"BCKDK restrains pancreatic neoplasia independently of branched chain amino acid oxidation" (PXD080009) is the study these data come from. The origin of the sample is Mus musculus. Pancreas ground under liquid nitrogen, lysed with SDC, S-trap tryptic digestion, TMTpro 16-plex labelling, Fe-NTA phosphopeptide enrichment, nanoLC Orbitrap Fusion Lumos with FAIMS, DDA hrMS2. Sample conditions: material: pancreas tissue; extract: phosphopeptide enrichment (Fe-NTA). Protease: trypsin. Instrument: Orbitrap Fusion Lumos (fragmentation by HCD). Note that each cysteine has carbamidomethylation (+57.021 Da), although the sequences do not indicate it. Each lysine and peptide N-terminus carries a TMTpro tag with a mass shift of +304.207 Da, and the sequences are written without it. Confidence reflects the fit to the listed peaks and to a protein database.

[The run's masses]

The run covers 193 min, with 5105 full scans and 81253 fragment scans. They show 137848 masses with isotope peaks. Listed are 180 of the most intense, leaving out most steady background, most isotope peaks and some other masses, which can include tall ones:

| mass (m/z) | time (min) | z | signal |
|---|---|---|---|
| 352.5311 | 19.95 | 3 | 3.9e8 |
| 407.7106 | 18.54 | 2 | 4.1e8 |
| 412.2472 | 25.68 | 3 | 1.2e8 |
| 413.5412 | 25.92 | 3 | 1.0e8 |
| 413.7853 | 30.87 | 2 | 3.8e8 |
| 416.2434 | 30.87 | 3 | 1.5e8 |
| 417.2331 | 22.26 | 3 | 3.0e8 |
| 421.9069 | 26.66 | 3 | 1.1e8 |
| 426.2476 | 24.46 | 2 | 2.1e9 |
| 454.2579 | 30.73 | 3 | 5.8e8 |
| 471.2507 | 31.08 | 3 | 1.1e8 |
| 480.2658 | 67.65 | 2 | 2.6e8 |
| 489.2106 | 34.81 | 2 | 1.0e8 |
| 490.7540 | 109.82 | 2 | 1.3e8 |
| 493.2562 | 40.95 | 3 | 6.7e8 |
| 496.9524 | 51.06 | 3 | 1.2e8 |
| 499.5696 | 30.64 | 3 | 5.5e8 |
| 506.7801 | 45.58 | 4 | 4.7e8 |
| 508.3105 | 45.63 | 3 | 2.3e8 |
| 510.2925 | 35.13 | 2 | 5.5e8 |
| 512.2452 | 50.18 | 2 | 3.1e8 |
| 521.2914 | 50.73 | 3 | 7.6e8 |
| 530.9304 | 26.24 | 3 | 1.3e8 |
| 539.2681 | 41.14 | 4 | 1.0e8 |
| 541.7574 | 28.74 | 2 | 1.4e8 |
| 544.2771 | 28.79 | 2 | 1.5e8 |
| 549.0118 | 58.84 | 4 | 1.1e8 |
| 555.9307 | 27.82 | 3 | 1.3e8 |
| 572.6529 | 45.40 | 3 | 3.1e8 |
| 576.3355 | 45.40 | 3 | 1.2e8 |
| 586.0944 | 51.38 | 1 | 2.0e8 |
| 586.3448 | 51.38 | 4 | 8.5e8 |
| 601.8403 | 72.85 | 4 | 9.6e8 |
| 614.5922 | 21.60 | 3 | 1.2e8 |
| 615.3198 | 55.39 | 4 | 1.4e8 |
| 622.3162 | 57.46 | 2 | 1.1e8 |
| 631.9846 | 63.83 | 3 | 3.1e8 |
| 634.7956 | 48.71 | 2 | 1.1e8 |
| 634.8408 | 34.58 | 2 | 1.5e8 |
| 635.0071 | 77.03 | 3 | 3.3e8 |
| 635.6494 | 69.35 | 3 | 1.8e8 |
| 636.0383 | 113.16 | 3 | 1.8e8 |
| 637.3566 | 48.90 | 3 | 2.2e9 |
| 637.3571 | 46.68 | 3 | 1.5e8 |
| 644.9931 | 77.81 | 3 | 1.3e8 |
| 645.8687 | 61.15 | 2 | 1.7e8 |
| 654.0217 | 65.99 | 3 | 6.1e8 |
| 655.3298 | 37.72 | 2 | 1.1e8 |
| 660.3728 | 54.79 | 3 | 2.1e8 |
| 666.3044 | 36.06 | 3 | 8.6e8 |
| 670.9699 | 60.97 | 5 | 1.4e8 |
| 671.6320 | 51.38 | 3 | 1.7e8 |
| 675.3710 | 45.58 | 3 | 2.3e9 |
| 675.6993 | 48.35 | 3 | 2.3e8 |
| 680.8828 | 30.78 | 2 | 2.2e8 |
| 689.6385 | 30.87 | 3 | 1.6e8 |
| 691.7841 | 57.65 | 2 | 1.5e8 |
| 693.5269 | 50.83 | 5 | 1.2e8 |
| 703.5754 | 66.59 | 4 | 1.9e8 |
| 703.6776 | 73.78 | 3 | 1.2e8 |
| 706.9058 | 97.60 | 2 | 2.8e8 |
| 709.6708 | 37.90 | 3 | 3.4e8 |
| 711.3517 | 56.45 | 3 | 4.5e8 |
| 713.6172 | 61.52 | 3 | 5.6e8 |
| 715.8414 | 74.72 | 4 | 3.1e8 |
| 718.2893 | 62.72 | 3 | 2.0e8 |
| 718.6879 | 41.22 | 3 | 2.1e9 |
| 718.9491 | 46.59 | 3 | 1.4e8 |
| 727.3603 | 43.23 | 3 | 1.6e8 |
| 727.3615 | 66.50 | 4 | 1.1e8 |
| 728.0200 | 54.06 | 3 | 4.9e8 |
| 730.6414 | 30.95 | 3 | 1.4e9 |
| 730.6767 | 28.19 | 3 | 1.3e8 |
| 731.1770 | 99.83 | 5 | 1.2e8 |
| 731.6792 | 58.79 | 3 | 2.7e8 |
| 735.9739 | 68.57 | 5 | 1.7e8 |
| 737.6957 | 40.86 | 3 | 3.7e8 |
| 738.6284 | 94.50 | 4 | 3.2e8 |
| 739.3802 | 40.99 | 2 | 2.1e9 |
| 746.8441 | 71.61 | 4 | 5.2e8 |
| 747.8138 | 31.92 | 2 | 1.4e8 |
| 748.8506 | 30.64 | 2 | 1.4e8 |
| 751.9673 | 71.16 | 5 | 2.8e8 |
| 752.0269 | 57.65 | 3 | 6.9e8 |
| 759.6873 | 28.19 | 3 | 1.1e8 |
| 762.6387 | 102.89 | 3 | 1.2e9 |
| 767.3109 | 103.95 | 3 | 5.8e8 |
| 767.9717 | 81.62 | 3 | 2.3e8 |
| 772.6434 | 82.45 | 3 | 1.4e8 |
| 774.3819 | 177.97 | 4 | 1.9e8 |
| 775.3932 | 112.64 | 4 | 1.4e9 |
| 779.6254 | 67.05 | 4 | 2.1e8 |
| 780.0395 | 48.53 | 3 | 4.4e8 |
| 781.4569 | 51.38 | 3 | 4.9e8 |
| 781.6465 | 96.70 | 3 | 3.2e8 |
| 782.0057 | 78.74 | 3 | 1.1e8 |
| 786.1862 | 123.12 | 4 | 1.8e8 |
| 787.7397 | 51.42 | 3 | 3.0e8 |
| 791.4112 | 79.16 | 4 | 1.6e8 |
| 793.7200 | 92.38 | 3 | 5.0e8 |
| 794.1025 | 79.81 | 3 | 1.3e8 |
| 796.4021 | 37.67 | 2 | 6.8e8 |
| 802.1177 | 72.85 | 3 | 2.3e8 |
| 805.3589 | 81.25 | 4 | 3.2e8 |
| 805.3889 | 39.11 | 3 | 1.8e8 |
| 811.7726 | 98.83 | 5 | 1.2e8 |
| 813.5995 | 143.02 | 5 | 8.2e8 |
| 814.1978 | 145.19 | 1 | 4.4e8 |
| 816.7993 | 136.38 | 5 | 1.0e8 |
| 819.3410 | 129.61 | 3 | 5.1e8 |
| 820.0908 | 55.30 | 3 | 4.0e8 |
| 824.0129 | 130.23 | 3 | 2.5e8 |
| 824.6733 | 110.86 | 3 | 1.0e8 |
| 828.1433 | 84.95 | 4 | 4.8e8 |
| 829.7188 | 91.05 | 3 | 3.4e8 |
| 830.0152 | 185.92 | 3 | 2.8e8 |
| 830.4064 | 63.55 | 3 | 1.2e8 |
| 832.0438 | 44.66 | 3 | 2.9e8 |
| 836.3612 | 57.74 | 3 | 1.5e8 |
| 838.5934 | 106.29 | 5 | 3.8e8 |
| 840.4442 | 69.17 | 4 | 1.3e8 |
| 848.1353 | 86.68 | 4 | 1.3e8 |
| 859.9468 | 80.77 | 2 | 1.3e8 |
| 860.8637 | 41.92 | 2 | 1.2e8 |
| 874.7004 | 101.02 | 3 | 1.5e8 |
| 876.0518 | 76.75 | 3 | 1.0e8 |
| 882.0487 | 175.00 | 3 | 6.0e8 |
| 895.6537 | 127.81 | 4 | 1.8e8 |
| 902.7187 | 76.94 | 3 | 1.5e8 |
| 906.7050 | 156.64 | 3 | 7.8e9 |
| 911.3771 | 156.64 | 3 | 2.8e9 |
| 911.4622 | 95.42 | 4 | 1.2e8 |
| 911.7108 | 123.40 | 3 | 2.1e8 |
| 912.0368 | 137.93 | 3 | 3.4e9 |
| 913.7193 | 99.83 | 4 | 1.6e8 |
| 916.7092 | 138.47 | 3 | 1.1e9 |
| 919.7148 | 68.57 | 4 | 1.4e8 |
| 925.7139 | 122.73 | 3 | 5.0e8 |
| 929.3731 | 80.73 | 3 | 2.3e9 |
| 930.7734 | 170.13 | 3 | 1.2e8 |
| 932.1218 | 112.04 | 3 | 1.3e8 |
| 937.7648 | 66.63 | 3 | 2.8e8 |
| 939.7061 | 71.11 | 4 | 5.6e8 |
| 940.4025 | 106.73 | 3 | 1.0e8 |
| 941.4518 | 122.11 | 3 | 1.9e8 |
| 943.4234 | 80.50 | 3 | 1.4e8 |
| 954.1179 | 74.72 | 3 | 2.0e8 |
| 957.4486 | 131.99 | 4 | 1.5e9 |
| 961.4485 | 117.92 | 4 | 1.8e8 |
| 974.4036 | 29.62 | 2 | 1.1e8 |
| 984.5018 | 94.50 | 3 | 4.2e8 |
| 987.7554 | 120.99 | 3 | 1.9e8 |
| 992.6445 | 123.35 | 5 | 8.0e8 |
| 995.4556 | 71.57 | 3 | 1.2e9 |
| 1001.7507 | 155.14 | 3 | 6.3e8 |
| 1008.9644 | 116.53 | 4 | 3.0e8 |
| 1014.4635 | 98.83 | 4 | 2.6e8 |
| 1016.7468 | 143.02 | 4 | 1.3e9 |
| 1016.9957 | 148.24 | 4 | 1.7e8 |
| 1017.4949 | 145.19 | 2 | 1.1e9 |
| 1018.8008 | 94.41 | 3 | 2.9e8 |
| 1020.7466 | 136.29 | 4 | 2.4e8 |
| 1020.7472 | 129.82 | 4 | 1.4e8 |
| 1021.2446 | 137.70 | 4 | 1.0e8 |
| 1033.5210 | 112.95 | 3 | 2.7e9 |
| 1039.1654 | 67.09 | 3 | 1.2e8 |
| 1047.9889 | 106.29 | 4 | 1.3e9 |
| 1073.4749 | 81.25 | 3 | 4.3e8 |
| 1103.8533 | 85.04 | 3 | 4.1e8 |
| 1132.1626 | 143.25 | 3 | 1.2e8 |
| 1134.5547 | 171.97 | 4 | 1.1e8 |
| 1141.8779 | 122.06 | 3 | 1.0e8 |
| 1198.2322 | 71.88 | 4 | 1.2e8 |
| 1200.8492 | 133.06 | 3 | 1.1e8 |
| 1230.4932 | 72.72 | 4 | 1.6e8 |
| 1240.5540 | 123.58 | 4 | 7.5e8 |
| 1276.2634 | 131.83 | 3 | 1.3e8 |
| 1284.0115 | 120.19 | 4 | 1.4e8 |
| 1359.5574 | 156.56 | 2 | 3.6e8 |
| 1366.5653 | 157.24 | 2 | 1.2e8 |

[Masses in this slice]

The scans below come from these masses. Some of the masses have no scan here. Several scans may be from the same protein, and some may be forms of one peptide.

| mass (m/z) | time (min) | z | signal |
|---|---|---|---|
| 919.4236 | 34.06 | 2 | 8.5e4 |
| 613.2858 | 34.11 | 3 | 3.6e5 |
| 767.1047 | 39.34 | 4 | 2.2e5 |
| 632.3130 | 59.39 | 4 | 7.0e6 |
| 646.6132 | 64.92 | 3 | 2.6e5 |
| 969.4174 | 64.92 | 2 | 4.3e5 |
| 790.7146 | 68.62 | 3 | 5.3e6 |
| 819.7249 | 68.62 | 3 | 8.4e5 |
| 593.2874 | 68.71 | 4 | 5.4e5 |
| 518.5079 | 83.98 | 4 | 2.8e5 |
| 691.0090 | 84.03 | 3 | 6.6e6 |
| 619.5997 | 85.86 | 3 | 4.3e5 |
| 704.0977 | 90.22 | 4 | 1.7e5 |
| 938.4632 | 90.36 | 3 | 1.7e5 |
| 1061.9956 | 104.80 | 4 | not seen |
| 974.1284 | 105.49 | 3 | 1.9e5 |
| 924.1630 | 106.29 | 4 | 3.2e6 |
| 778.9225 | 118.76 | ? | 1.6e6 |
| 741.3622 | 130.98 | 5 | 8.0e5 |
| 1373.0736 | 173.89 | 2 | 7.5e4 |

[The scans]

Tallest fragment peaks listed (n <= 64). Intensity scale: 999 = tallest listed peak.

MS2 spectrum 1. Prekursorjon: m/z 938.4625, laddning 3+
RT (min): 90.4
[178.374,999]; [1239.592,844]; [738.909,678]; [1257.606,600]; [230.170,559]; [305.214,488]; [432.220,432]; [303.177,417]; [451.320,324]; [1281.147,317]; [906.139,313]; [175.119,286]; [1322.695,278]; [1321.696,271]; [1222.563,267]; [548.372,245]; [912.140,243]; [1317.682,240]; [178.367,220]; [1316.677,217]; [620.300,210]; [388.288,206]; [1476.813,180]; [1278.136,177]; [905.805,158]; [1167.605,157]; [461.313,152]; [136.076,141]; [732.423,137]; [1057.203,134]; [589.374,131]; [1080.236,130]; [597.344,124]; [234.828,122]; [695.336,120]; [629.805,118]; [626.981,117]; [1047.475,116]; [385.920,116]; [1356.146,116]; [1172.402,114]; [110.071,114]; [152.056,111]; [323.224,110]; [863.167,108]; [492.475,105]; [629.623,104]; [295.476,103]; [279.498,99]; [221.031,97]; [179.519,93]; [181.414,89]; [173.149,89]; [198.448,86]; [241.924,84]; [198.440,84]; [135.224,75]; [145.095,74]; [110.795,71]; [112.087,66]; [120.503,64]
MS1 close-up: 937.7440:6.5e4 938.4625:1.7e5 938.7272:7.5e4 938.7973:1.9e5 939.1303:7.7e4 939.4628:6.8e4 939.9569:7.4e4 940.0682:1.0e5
Best match: RQSS(ph)SYEDPWKITDEQR
Posterior probability: 0.40
Next best: RQS(ph)SSYEDPWKITDEQR (confidence 0.30); RQSSS(ph)YEDPWKITDEQR (confidence 0.25)
The fragments leave the site open.
From: RalBP1-associated Eps domain-containing protein 1 (Reps1, O54916)
What each peak is (first sequence): 112.087 immonium R-NH3, 136.076 immonium Y, 175.119 y1, 303.177 y2, 305.214 tag ion, 432.220 y3, 461.313 b1, 589.374 b2, 597.344 y7(2+), 620.300 b8-H3PO4(2+), 738.909 y9(2+), 905.805 precursor-H3PO4(3+), 906.139 precursor-H3PO4(3+) 13C, 1239.592 b8-H3PO4, 1476.813 y9

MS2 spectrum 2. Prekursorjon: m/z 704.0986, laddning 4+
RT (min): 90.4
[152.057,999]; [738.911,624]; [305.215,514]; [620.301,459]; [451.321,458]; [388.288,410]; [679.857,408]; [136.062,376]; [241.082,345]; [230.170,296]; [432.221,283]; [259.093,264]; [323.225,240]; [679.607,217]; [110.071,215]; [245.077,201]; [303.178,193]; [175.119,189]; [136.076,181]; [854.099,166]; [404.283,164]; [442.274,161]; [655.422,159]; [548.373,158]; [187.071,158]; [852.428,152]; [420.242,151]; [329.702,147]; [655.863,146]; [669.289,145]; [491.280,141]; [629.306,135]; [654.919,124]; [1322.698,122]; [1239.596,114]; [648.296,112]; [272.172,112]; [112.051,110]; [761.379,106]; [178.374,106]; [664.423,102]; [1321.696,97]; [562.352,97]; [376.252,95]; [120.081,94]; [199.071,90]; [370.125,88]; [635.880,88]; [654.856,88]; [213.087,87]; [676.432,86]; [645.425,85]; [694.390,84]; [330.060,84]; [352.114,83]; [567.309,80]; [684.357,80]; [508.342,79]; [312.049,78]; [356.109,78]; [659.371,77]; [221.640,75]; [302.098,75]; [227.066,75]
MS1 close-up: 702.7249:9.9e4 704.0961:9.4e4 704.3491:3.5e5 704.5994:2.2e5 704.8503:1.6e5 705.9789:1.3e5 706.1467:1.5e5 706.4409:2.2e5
Best match: RQS(ph)SSYEDPWKITDEQR
Posterior probability: 0.75
Next best: RQSS(ph)SYEDPWKITDEQR (confidence 0.05); RQSSS(ph)YEDPWKITDEQR (confidence 0.05)
The fragments leave the site open.
From: RalBP1-associated Eps domain-containing protein 1 (Reps1, O54916)
What each peak is (first sequence): 136.076 immonium Y, 175.119 y1, 303.178 y2, 305.215 tag ion, 329.702 b3-H3PO4(2+), 432.221 y3, 620.301 b8-H3PO4(2+), 648.296 y5, 669.289 b8(2+), 679.607 precursor-H3PO4(4+), 679.857 precursor-H3PO4(4+) 13C, 738.911 y9(2+), 761.379 y6, 852.428 y11-NH3(2+), 1239.596 b8-H3PO4

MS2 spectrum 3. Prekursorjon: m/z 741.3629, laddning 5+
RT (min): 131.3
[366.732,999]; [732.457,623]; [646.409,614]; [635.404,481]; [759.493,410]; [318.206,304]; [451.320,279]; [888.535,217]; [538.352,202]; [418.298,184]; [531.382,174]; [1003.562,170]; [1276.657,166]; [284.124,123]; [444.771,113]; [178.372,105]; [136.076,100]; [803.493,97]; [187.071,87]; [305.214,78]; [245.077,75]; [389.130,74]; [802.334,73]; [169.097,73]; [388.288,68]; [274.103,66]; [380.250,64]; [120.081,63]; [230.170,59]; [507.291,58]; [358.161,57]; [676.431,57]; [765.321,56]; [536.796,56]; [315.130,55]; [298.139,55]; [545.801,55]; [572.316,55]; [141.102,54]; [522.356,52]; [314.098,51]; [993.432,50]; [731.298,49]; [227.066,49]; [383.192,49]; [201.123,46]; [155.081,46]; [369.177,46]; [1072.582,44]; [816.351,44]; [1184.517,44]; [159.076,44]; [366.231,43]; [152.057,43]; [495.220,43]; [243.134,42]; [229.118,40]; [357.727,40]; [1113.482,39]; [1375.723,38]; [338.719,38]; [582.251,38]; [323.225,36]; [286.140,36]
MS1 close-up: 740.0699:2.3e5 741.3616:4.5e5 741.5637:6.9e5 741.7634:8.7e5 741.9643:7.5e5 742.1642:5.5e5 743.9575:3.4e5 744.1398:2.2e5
Best match: LIDLEDSADVGEQPGEVGYSGS(ph)PAEAPPSK
Posterior probability: 0.60
Next best: LIDLEDSADVGEQPGEVGYS(ph)GSPAEAPPSK (confidence 0.15); LIDLEDSADVGEQPGEVGY(ph)SGSPAEAPPSK (confidence 0.10)
The fragments leave the site open.
From: RalBP1-associated Eps domain-containing protein 1 (Reps1, O54916)
What each peak is (first sequence): 136.076 immonium Y, 141.102 internal PA-CO, 155.081 internal PG, 159.076 internal SA, 169.097 internal PA, 187.071 internal AD, 201.123 internal ID-CO, 227.066 internal ED-H2O, 229.118 internal ID, 243.134 internal LE, 245.077 internal ED, 274.103 internal DSA, 284.124 internal PGE, 286.140 internal ADV, 298.139 internal PAE, 305.214 tag ion, 315.130 internal GEQ, 318.206 y3(2+), 357.727 y4-H2O(2+), 358.161 internal DLE, 366.732 y4(2+), 369.177 internal PAEA, 383.192 internal PGEV, 389.130 internal DSAD, 418.298 b1, 451.320 y1, 531.382 b2, 538.352 y2, 635.404 y3, 646.409 b3, 732.457 y4, 759.493 b4, 803.493 y5, 888.535 b5, 1003.562 b6, 1072.582 b7-H2O, 1276.657 b9, 1375.723 b10

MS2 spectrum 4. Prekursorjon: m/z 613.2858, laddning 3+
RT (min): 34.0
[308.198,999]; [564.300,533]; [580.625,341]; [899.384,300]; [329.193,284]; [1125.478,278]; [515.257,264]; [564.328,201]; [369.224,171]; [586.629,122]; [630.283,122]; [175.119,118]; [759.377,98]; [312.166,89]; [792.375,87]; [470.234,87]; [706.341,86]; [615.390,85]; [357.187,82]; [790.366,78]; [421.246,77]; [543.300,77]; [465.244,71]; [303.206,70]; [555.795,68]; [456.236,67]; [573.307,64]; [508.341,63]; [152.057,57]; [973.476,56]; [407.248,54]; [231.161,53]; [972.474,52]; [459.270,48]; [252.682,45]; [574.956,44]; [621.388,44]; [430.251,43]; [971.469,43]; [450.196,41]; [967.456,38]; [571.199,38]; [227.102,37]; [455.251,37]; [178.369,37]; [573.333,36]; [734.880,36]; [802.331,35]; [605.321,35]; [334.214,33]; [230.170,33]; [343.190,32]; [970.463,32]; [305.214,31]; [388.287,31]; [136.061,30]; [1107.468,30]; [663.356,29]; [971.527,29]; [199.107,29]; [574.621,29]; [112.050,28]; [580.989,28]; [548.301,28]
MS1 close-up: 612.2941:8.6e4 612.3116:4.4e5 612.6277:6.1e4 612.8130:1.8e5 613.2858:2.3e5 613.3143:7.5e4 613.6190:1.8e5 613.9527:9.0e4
Best match: RAT(ph)PEPGDDGEPGR
Posterior probability: 0.99
From: Isoform 5 of Rho guanine nucleotide exchange factor 1 (Arhgef1, Q61210-5) (or a close relative)
What each peak is: 175.119 y1, 199.107 internal PE-CO, 227.102 internal PE, 231.161 b1(2+), 305.214 tag ion, 308.198 b3-H3PO4(2+), 312.166 y3-NH3, 329.193 y3, 357.187 b3(2+), 421.246 b5-H3PO4(2+), 450.196 y9(2+), 470.234 b5(2+), 515.257 y5, 555.795 b8-H3PO4(2+), 571.199 internal PGDDGE, 580.625 precursor-H3PO4(3+), 615.390 b3-H3PO4, 630.283 y6, 706.341 b11-H3PO4(2+), 802.331 y8, 899.384 y9, 1107.468 y11-H2O, 1125.478 y11

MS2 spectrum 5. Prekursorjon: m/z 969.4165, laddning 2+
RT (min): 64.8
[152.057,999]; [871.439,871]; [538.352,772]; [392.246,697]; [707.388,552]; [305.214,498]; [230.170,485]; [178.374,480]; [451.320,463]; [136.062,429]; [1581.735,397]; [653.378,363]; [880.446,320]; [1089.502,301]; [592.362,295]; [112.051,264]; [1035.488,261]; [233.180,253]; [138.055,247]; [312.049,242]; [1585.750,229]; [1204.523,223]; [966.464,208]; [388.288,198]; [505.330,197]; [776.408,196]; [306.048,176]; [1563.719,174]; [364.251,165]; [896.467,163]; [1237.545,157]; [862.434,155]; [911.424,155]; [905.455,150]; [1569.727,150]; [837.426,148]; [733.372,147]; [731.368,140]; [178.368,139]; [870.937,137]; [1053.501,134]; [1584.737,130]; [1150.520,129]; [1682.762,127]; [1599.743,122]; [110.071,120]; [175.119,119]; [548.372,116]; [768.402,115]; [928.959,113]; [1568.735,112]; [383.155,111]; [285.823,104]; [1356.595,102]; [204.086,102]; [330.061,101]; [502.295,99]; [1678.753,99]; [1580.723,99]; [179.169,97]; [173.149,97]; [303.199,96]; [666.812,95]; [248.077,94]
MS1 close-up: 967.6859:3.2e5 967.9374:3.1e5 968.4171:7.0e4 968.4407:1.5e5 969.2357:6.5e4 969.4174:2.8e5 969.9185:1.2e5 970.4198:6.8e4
Best match: SLSDS(ph)ES(ph)DDSK
Posterior probability: 0.99
From: Chromobox protein homolog 3 (Cbx3, P23198)
What each peak is: 305.214 tag ion, 364.251 a1, 392.246 b1, 451.320 y1, 505.330 b2, 538.352 y2, 592.362 b3, 653.378 y3, 707.388 b4, 768.402 y4, 776.408 b5-H3PO4, 837.426 y5-H3PO4, 905.455 b6-H3PO4, 966.464 y6-H3PO4

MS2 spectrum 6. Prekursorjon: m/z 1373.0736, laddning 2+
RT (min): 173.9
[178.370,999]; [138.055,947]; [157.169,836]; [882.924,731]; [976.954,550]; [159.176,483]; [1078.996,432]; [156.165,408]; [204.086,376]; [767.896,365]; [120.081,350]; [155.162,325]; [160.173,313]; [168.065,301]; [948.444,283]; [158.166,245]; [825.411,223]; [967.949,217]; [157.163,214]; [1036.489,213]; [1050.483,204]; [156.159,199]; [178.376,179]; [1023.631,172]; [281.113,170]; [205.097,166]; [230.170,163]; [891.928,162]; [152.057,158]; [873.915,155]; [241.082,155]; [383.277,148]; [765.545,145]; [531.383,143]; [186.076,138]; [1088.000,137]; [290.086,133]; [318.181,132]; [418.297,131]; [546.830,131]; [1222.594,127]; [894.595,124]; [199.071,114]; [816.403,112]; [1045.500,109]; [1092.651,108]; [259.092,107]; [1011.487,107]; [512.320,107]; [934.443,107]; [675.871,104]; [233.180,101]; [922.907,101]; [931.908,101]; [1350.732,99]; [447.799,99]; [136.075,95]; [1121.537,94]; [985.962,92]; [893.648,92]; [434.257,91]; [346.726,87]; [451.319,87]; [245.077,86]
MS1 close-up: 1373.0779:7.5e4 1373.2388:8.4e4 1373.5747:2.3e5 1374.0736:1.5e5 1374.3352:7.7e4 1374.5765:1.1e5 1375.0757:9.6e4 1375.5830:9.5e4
Best match: unknown

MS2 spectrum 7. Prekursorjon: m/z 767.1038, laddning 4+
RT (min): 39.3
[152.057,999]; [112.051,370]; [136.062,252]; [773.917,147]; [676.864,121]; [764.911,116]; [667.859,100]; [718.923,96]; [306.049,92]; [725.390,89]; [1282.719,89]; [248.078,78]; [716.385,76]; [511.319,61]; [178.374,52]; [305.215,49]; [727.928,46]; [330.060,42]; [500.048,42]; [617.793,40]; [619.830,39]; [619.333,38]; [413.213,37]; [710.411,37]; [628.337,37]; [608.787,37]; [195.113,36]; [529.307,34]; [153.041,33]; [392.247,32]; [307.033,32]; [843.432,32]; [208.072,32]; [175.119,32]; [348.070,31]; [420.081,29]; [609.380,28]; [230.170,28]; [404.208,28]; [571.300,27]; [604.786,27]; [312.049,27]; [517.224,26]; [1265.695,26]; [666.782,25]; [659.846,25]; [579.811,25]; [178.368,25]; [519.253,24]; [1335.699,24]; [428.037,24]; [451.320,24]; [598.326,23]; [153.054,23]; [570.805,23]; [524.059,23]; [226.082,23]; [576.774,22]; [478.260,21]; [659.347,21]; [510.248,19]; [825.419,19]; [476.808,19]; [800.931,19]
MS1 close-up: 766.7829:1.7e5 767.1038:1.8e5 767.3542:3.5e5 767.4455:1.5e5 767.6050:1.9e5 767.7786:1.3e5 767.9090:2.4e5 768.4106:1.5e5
Best match: SHS(ph)GTSPDNT(ph)APPPPPPRPQPSHSR
Posterior probability: 0.25
Next best: SHSGTS(ph)PDNT(ph)APPPPPPRPQPSHSR (confidence 0.25); SHS(ph)GTS(ph)PDNTAPPPPPPRPQPSHSR (confidence 0.20); SHS(ph)GT(ph)SPDNTAPPPPPPRPQPSHSR (confidence 0.05)
The fragments leave the site open.
From: RalBP1-associated Eps domain-containing protein 1 (Reps1, O54916), if the peptide is right
What each peak is (first sequence): 175.119 y1, 305.215 tag ion, 392.247 b1, 529.307 b2, 570.805 y10-H2O(2+), 571.300 y10-NH3(2+), 579.811 y10(2+), 598.326 b3-H3PO4, 619.333 y11-H2O(2+), 619.830 y11-NH3(2+), 628.337 y11(2+), 667.859 y12-H2O(2+), 676.864 y12(2+), 716.385 y13-H2O(2+), 725.390 y13(2+), 764.911 y14-H2O(2+), 773.917 y14(2+), 843.432 b6-H3PO4, 1335.699 y12-NH3

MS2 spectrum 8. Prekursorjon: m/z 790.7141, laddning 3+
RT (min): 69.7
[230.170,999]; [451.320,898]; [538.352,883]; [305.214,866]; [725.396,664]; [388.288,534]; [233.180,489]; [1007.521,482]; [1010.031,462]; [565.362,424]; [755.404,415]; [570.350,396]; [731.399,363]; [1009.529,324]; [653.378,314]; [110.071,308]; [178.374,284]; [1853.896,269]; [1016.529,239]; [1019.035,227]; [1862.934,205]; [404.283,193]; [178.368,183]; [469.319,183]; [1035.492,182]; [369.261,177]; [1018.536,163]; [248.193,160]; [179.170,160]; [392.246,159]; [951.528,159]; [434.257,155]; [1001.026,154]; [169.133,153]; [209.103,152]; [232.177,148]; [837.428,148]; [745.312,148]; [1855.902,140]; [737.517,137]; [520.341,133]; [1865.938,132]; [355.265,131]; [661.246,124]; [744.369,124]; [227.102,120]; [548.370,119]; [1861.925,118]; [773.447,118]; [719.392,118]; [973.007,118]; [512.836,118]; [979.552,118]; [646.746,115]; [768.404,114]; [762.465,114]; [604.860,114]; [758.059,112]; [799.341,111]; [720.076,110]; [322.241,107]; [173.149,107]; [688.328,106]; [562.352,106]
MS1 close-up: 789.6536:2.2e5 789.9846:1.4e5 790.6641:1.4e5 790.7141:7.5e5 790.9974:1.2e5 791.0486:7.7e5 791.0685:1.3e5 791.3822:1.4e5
Against scan 5, this peptide measures about 432.30 Da heavier. The peaks in common include scan 5's y1, y2, y3 and y4.
Best match: KSLSDS(ph)ES(ph)DDSK
Posterior probability: 0.99
From: Chromobox protein homolog 3 (Cbx3, P23198)
What each peak is: 305.214 tag ion, 369.261 b1(2+), 451.320 y1, 469.319 b3(2+), 512.836 b4(2+), 520.341 y2-H2O, 538.352 y2, 570.350 b5(2+), 604.860 b6-H3PO4(2+), 653.378 y3, 737.517 b1, 758.059 precursor-H3PO4(3+), 768.404 y4, 837.428 y5-H3PO4

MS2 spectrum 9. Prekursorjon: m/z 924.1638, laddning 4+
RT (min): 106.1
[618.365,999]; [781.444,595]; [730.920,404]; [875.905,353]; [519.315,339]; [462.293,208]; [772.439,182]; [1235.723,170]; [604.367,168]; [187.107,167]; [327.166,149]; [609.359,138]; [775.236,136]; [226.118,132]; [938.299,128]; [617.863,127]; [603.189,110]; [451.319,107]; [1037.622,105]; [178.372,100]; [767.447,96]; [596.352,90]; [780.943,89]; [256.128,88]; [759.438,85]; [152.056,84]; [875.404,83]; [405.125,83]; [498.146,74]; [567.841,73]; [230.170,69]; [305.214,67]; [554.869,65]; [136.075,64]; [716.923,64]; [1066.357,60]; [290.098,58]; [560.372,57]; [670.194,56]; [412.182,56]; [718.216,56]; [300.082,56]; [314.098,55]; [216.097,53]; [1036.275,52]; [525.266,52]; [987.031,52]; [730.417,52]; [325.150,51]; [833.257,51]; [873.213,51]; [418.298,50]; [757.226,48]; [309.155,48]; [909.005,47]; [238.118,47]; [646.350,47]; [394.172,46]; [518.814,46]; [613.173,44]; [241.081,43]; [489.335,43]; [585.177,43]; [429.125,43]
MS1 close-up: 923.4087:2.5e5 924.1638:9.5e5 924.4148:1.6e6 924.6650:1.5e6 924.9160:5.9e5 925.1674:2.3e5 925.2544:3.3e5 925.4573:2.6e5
Best match: KADNPTPQTPGTSSLSQLGAYGDS(ph)EDS(ph)DS
Posterior probability: 0.20
Next best: KADNPTPQTPGTS(ph)SLSQLGAYGDSEDS(ph)DS (confidence 0.15); KADNPTPQTPGTSS(ph)LSQLGAYGDSEDS(ph)DS (confidence 0.10); KADNPTPQT(ph)PGTSSLSQLGAYGDSEDS(ph)DS (confidence 0.05)
The fragments leave the site open.
From: Splicing factor YJU2 (Yju2, Q9D6J3), if the peptide is right
What each peak is (first sequence): 136.075 immonium Y, 216.097 internal SQ, 226.118 internal PQ, 238.118 internal TPG-H2O, 256.128 internal TPG, 290.098 y3-H3PO4, 305.214 tag ion, 309.155 internal TPQ-H2O, 327.166 internal TPQ, 405.125 y4-H3PO4, 462.293 b3(2+), 519.315 b4(2+), 525.266 internal PTPQT, 567.841 b5(2+), 609.359 b6-H2O(2+), 618.365 b6(2+), 730.920 b8(2+), 772.439 b9-H2O(2+), 781.444 b9(2+), 873.213 y8-H3PO4, 909.005 b12(2+), 987.031 b14-H2O(2+), 1036.275 y9-H3PO4, 1037.622 b4, 1235.723 b6

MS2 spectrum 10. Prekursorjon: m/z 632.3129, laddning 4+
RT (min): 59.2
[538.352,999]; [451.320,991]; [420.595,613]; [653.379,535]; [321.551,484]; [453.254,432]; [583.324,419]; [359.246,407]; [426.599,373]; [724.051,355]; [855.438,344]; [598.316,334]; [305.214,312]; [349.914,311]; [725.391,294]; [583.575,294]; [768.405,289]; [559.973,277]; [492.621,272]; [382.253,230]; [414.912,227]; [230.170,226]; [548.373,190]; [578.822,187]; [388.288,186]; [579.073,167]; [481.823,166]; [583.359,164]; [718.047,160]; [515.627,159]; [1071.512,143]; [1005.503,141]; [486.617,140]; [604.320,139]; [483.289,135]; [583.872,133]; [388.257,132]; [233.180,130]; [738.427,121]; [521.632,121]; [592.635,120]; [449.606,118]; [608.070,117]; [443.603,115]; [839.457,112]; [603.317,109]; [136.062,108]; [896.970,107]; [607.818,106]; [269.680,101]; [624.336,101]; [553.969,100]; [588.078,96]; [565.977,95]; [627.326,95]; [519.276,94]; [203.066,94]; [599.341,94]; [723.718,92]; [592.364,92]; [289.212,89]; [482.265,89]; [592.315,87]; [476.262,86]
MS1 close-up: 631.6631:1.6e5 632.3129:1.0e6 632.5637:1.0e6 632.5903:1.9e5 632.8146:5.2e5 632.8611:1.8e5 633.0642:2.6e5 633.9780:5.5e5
Compared with scan 8, this peptide measures about 156.10 Da heavier. The peaks in common include that scan's y1, y2, y3 and y4.
Best match: RKS(ph)LS(ph)DSESDDSK
Posterior probability: 0.75
Next best: RKS(ph)LSDS(ph)ESDDSK (confidence 0.20)
The fragments leave the site open.
From: Chromobox protein homolog 3 (Cbx3, P23198)
What each peak is (first sequence): 269.680 y2(2+), 305.214 tag ion, 451.320 y1, 481.823 b3-H3PO4(2+), 538.352 y2, 607.818 precursor-H3PO4(4+), 608.070 precursor-H3PO4(4+) 13C, 653.379 y3, 768.405 y4, 855.438 y5, 1071.512 y7

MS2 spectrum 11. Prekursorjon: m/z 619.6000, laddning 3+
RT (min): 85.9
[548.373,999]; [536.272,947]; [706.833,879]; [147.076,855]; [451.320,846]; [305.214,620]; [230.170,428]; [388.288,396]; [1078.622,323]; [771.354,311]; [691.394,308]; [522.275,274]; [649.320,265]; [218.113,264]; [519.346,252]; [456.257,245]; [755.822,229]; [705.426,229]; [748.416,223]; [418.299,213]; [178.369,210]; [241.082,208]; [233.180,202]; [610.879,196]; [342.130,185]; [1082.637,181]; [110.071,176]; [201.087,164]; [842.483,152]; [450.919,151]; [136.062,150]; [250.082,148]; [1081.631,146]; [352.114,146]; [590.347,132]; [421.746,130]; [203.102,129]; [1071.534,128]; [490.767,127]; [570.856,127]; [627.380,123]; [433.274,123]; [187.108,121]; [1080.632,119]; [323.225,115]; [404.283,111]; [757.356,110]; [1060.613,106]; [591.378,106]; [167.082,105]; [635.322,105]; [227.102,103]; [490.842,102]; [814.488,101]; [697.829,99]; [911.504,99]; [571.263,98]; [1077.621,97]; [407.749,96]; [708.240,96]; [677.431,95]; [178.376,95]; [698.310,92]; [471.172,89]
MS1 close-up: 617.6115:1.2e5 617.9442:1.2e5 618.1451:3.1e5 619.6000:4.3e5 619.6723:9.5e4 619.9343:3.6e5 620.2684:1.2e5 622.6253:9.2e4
Best match: LTWHS(ph)CPEDEAQ
Posterior probability: 0.99
From: Chromobox protein homolog 3 (Cbx3, P23198)
What each peak is: 110.071 immonium H, 147.076 y1, 201.087 y2-NH3, 218.113 y2, 305.214 tag ion, 342.130 internal PED, 418.299 b1, 421.746 b4(2+), 456.257 b5-H3PO4(2+), 471.172 internal PEDE, 519.346 b2, 536.272 b6-H3PO4(2+), 649.320 b8-H3PO4(2+), 677.431 a3, 698.310 b8(2+), 705.426 b3, 706.833 b9-H3PO4(2+), 755.822 b9(2+), 771.354 b10-H3PO4(2+), 814.488 a4, 842.483 b4, 911.504 b5-H3PO4, 1071.534 b6-H3PO4

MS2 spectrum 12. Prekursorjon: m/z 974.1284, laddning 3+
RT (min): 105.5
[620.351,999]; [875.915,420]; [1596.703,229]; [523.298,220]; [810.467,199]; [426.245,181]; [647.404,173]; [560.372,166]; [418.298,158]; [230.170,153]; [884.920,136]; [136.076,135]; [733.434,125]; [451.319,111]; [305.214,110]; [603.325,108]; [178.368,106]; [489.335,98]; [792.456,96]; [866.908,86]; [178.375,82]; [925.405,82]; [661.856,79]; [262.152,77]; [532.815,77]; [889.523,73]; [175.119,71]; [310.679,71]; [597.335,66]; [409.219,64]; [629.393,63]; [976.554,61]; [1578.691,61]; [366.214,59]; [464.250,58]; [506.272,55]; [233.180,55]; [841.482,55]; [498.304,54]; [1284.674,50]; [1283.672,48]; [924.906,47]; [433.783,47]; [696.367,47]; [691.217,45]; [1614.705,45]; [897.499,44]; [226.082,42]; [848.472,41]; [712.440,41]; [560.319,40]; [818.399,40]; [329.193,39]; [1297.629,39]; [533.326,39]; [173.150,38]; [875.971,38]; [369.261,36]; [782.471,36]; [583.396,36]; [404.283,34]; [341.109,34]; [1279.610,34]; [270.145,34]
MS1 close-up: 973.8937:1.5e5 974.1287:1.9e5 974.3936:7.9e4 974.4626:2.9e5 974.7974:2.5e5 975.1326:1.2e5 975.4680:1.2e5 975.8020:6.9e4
Best match: LAASYSS(ph)DSENQGSYSGVIPPPPGR
Posterior probability: 0.60
Next best: LAASYSSDS(ph)ENQGSYSGVIPPPPGR (confidence 0.35)
The fragments leave the site open.
From: RalBP1-associated Eps domain-containing protein 1 (Reps1, O54916)
What each peak is (first sequence): 136.076 immonium Y, 175.119 y1, 262.152 y5(2+), 305.214 tag ion, 310.679 y6(2+), 329.193 y3, 409.219 y4-NH3, 418.298 b1, 426.245 y4, 489.335 b2, 506.272 y5-NH3, 523.298 y5, 560.372 b3, 603.325 y6-NH3, 620.351 y6, 629.393 b4-H2O, 647.404 b4, 733.434 y7, 782.471 a5, 792.456 b5-H2O, 810.467 b5, 889.523 y9, 897.499 b6, 976.554 y10, 1283.672 y13, 1284.674 y13 13C, 1297.629 b10-H3PO4

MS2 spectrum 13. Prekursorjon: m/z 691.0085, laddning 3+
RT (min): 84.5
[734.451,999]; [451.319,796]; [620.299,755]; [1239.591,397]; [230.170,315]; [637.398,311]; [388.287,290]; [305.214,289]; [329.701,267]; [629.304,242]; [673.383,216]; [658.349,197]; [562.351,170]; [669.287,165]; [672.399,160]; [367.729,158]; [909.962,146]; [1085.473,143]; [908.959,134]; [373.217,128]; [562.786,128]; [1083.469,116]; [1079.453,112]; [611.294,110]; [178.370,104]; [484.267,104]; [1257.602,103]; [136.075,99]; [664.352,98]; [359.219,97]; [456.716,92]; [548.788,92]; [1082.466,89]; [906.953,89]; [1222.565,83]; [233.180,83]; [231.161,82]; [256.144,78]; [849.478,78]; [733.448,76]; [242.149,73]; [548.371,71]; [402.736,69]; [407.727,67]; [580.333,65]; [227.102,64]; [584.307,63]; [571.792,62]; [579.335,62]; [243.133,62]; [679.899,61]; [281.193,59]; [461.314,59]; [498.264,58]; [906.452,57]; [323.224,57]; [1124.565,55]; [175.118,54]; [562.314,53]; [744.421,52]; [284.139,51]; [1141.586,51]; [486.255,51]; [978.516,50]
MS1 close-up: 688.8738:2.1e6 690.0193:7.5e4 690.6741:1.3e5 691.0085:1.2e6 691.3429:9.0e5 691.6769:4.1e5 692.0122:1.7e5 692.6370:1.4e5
Best match: RQS(ph)SSYEDPWK
Posterior probability: 0.95
From: RalBP1-associated Eps domain-containing protein 1 (Reps1, O54916)
What each peak is: 136.075 immonium Y, 231.161 b1(2+), 256.144 internal PW-CO, 284.139 internal PW, 305.214 tag ion, 329.701 b3-H3PO4(2+), 359.219 y3-NH3(2+), 367.729 y3(2+), 373.217 b4-H3PO4(2+), 451.319 y1, 456.716 b5-H2O(2+), 461.314 b1, 498.264 b6-H3PO4(2+), 562.786 b7-H3PO4(2+), 620.299 b8-H3PO4(2+), 637.398 y2, 658.349 precursor-H3PO4(3+), 669.287 b8(2+), 734.451 y3, 849.478 y4, 978.516 y5, 1124.565 b7-H3PO4, 1141.586 y6, 1239.591 b8-H3PO4

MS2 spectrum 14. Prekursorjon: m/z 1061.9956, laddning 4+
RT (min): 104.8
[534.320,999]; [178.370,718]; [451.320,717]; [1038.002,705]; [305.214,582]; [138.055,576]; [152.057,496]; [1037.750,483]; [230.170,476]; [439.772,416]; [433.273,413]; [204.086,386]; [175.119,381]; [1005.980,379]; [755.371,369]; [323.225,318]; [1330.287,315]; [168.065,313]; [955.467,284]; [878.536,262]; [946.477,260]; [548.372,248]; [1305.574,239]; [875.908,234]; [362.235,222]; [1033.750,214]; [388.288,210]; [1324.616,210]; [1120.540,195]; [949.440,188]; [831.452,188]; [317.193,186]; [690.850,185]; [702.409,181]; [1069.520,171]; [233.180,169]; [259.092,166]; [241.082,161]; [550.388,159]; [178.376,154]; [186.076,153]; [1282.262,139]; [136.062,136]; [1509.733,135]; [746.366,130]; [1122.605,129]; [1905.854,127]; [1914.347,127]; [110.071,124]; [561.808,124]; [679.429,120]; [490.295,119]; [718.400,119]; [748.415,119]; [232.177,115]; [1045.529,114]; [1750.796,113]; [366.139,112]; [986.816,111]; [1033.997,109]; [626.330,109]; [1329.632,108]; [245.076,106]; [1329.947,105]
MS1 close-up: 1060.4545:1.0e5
Best match: SQDPDPM(ox)ATDASPM(ox)AINMTPTVEQEEGEGEEAVK
Posterior probability: 0.25
Next best: SQDPDPM(ox)ATDASPMAINM(ox)TPTVEQEEGEGEEAVK (confidence 0.25); SQDPDPMATDASPM(ox)AINM(ox)TPTVEQEEGEGEEAVK (confidence 0.10)
The fragments leave the site open.
From: A-kinase anchor protein 6 (Akap6, Q3UHR2), if the peptide is right
What each peak is (first sequence): 305.214 tag ion, 451.320 y1, 550.388 y2, 561.808 y8(2+), 626.330 y9(2+), 690.850 y10(2+), 746.366 y11-NH3(2+), 1122.605 y8

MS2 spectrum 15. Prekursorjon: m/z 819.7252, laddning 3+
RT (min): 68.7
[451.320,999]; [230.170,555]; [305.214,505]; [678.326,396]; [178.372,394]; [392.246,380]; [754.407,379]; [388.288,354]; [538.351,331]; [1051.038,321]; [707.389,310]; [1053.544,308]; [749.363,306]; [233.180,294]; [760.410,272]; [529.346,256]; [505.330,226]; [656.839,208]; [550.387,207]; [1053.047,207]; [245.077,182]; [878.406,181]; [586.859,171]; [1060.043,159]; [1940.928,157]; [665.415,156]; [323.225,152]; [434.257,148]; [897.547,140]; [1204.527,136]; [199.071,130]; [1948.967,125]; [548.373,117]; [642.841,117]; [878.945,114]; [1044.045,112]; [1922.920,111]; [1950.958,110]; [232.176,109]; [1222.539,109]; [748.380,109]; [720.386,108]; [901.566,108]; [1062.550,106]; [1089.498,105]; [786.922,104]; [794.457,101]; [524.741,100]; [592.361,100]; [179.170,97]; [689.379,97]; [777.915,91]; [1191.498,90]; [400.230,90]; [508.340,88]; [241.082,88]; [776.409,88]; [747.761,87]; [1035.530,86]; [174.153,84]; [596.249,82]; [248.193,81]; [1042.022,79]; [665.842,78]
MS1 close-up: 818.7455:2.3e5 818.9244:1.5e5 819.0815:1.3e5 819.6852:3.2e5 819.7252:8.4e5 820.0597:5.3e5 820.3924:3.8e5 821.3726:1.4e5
Compared with scan 5, this peptide measures about 519.34 Da heavier. Shared peaks include that scan's b1, b2, b3, b4, y1 and y2.
Best match: SLSDS(ph)ES(ph)DDSKSK
Posterior probability: 0.98
From: Chromobox protein homolog 3 (Cbx3, P23198)
What each peak is: 305.214 tag ion, 392.246 b1, 451.320 y1, 505.330 b2, 529.346 y4(2+), 538.351 y2, 586.859 y5(2+), 592.361 b3, 689.379 b4-H2O, 707.389 b4, 776.409 b5-H3PO4

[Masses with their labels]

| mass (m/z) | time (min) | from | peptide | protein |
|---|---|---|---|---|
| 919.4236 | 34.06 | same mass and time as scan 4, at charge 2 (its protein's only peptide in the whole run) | RAT(ph)PEPGDDGEPGR | Arhgef1 (or a close relative) (rests on one peptide) |
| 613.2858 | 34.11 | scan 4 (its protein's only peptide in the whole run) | RAT(ph)PEPGDDGEPGR | Arhgef1 (or a close relative) (rests on one peptide) |
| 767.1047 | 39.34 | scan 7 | SHS(ph)GTSPDNT(ph)APPPPPPRPQPSHSR (only a guess) | Reps1, if the peptide is right |
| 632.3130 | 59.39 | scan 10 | RKS(ph)LS(ph)DSESDDSK (site uncertain) | Cbx3 |
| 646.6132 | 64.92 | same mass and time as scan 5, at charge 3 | SLSDS(ph)ES(ph)DDSK | Cbx3 |
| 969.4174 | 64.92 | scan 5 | SLSDS(ph)ES(ph)DDSK | Cbx3 |
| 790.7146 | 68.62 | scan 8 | KSLSDS(ph)ES(ph)DDSK | Cbx3 |
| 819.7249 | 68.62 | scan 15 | SLSDS(ph)ES(ph)DDSKSK | Cbx3 |
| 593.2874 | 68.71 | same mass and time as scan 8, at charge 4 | KSLSDS(ph)ES(ph)DDSK | Cbx3 |
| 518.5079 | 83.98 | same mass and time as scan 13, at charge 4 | RQS(ph)SSYEDPWK | Reps1 |
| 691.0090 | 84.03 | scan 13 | RQS(ph)SSYEDPWK | Reps1 |
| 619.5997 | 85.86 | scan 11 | LTWHS(ph)CPEDEAQ | Cbx3 |
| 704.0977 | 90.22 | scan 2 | RQS(ph)SSYEDPWKITDEQR (site uncertain) | Reps1 |
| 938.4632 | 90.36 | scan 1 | RQSS(ph)SYEDPWKITDEQR (site uncertain) | Reps1 |
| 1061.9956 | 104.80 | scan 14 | SQDPDPM(ox)ATDASPM(ox)AINMTPTVEQEEGEGEEAVK (only a guess) | Akap6, if the peptide is right |
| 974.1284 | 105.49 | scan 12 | LAASYSS(ph)DSENQGSYSGVIPPPPGR (site uncertain) | Reps1 |
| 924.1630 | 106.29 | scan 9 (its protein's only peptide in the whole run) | KADNPTPQTPGTSSLSQLGAYGDS(ph)EDS(ph)DS (only a guess) | Yju2, if the peptide is right (rests on one peptide) |
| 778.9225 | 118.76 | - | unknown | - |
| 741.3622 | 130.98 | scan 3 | LIDLEDSADVGEQPGEVGYSGS(ph)PAEAPPSK (site uncertain) | Reps1 |
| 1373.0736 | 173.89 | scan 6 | unknown | - |

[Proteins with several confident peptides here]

- Scans 1, 2, 3, 12 and 13: 4 peptides of RalBP1-associated Eps domain-containing protein 1 (Reps1, O54916). These scans cover residues 112-136, 270-286 and 371-400 of its 795 residues. Scan 7 may belong here too.
- Scans 5, 8, 10, 11 and 15: 5 peptides of Chromobox protein homolog 3 (Cbx3, P23198). These scans cover residues 91-105 and 172-183 of its 183 residues.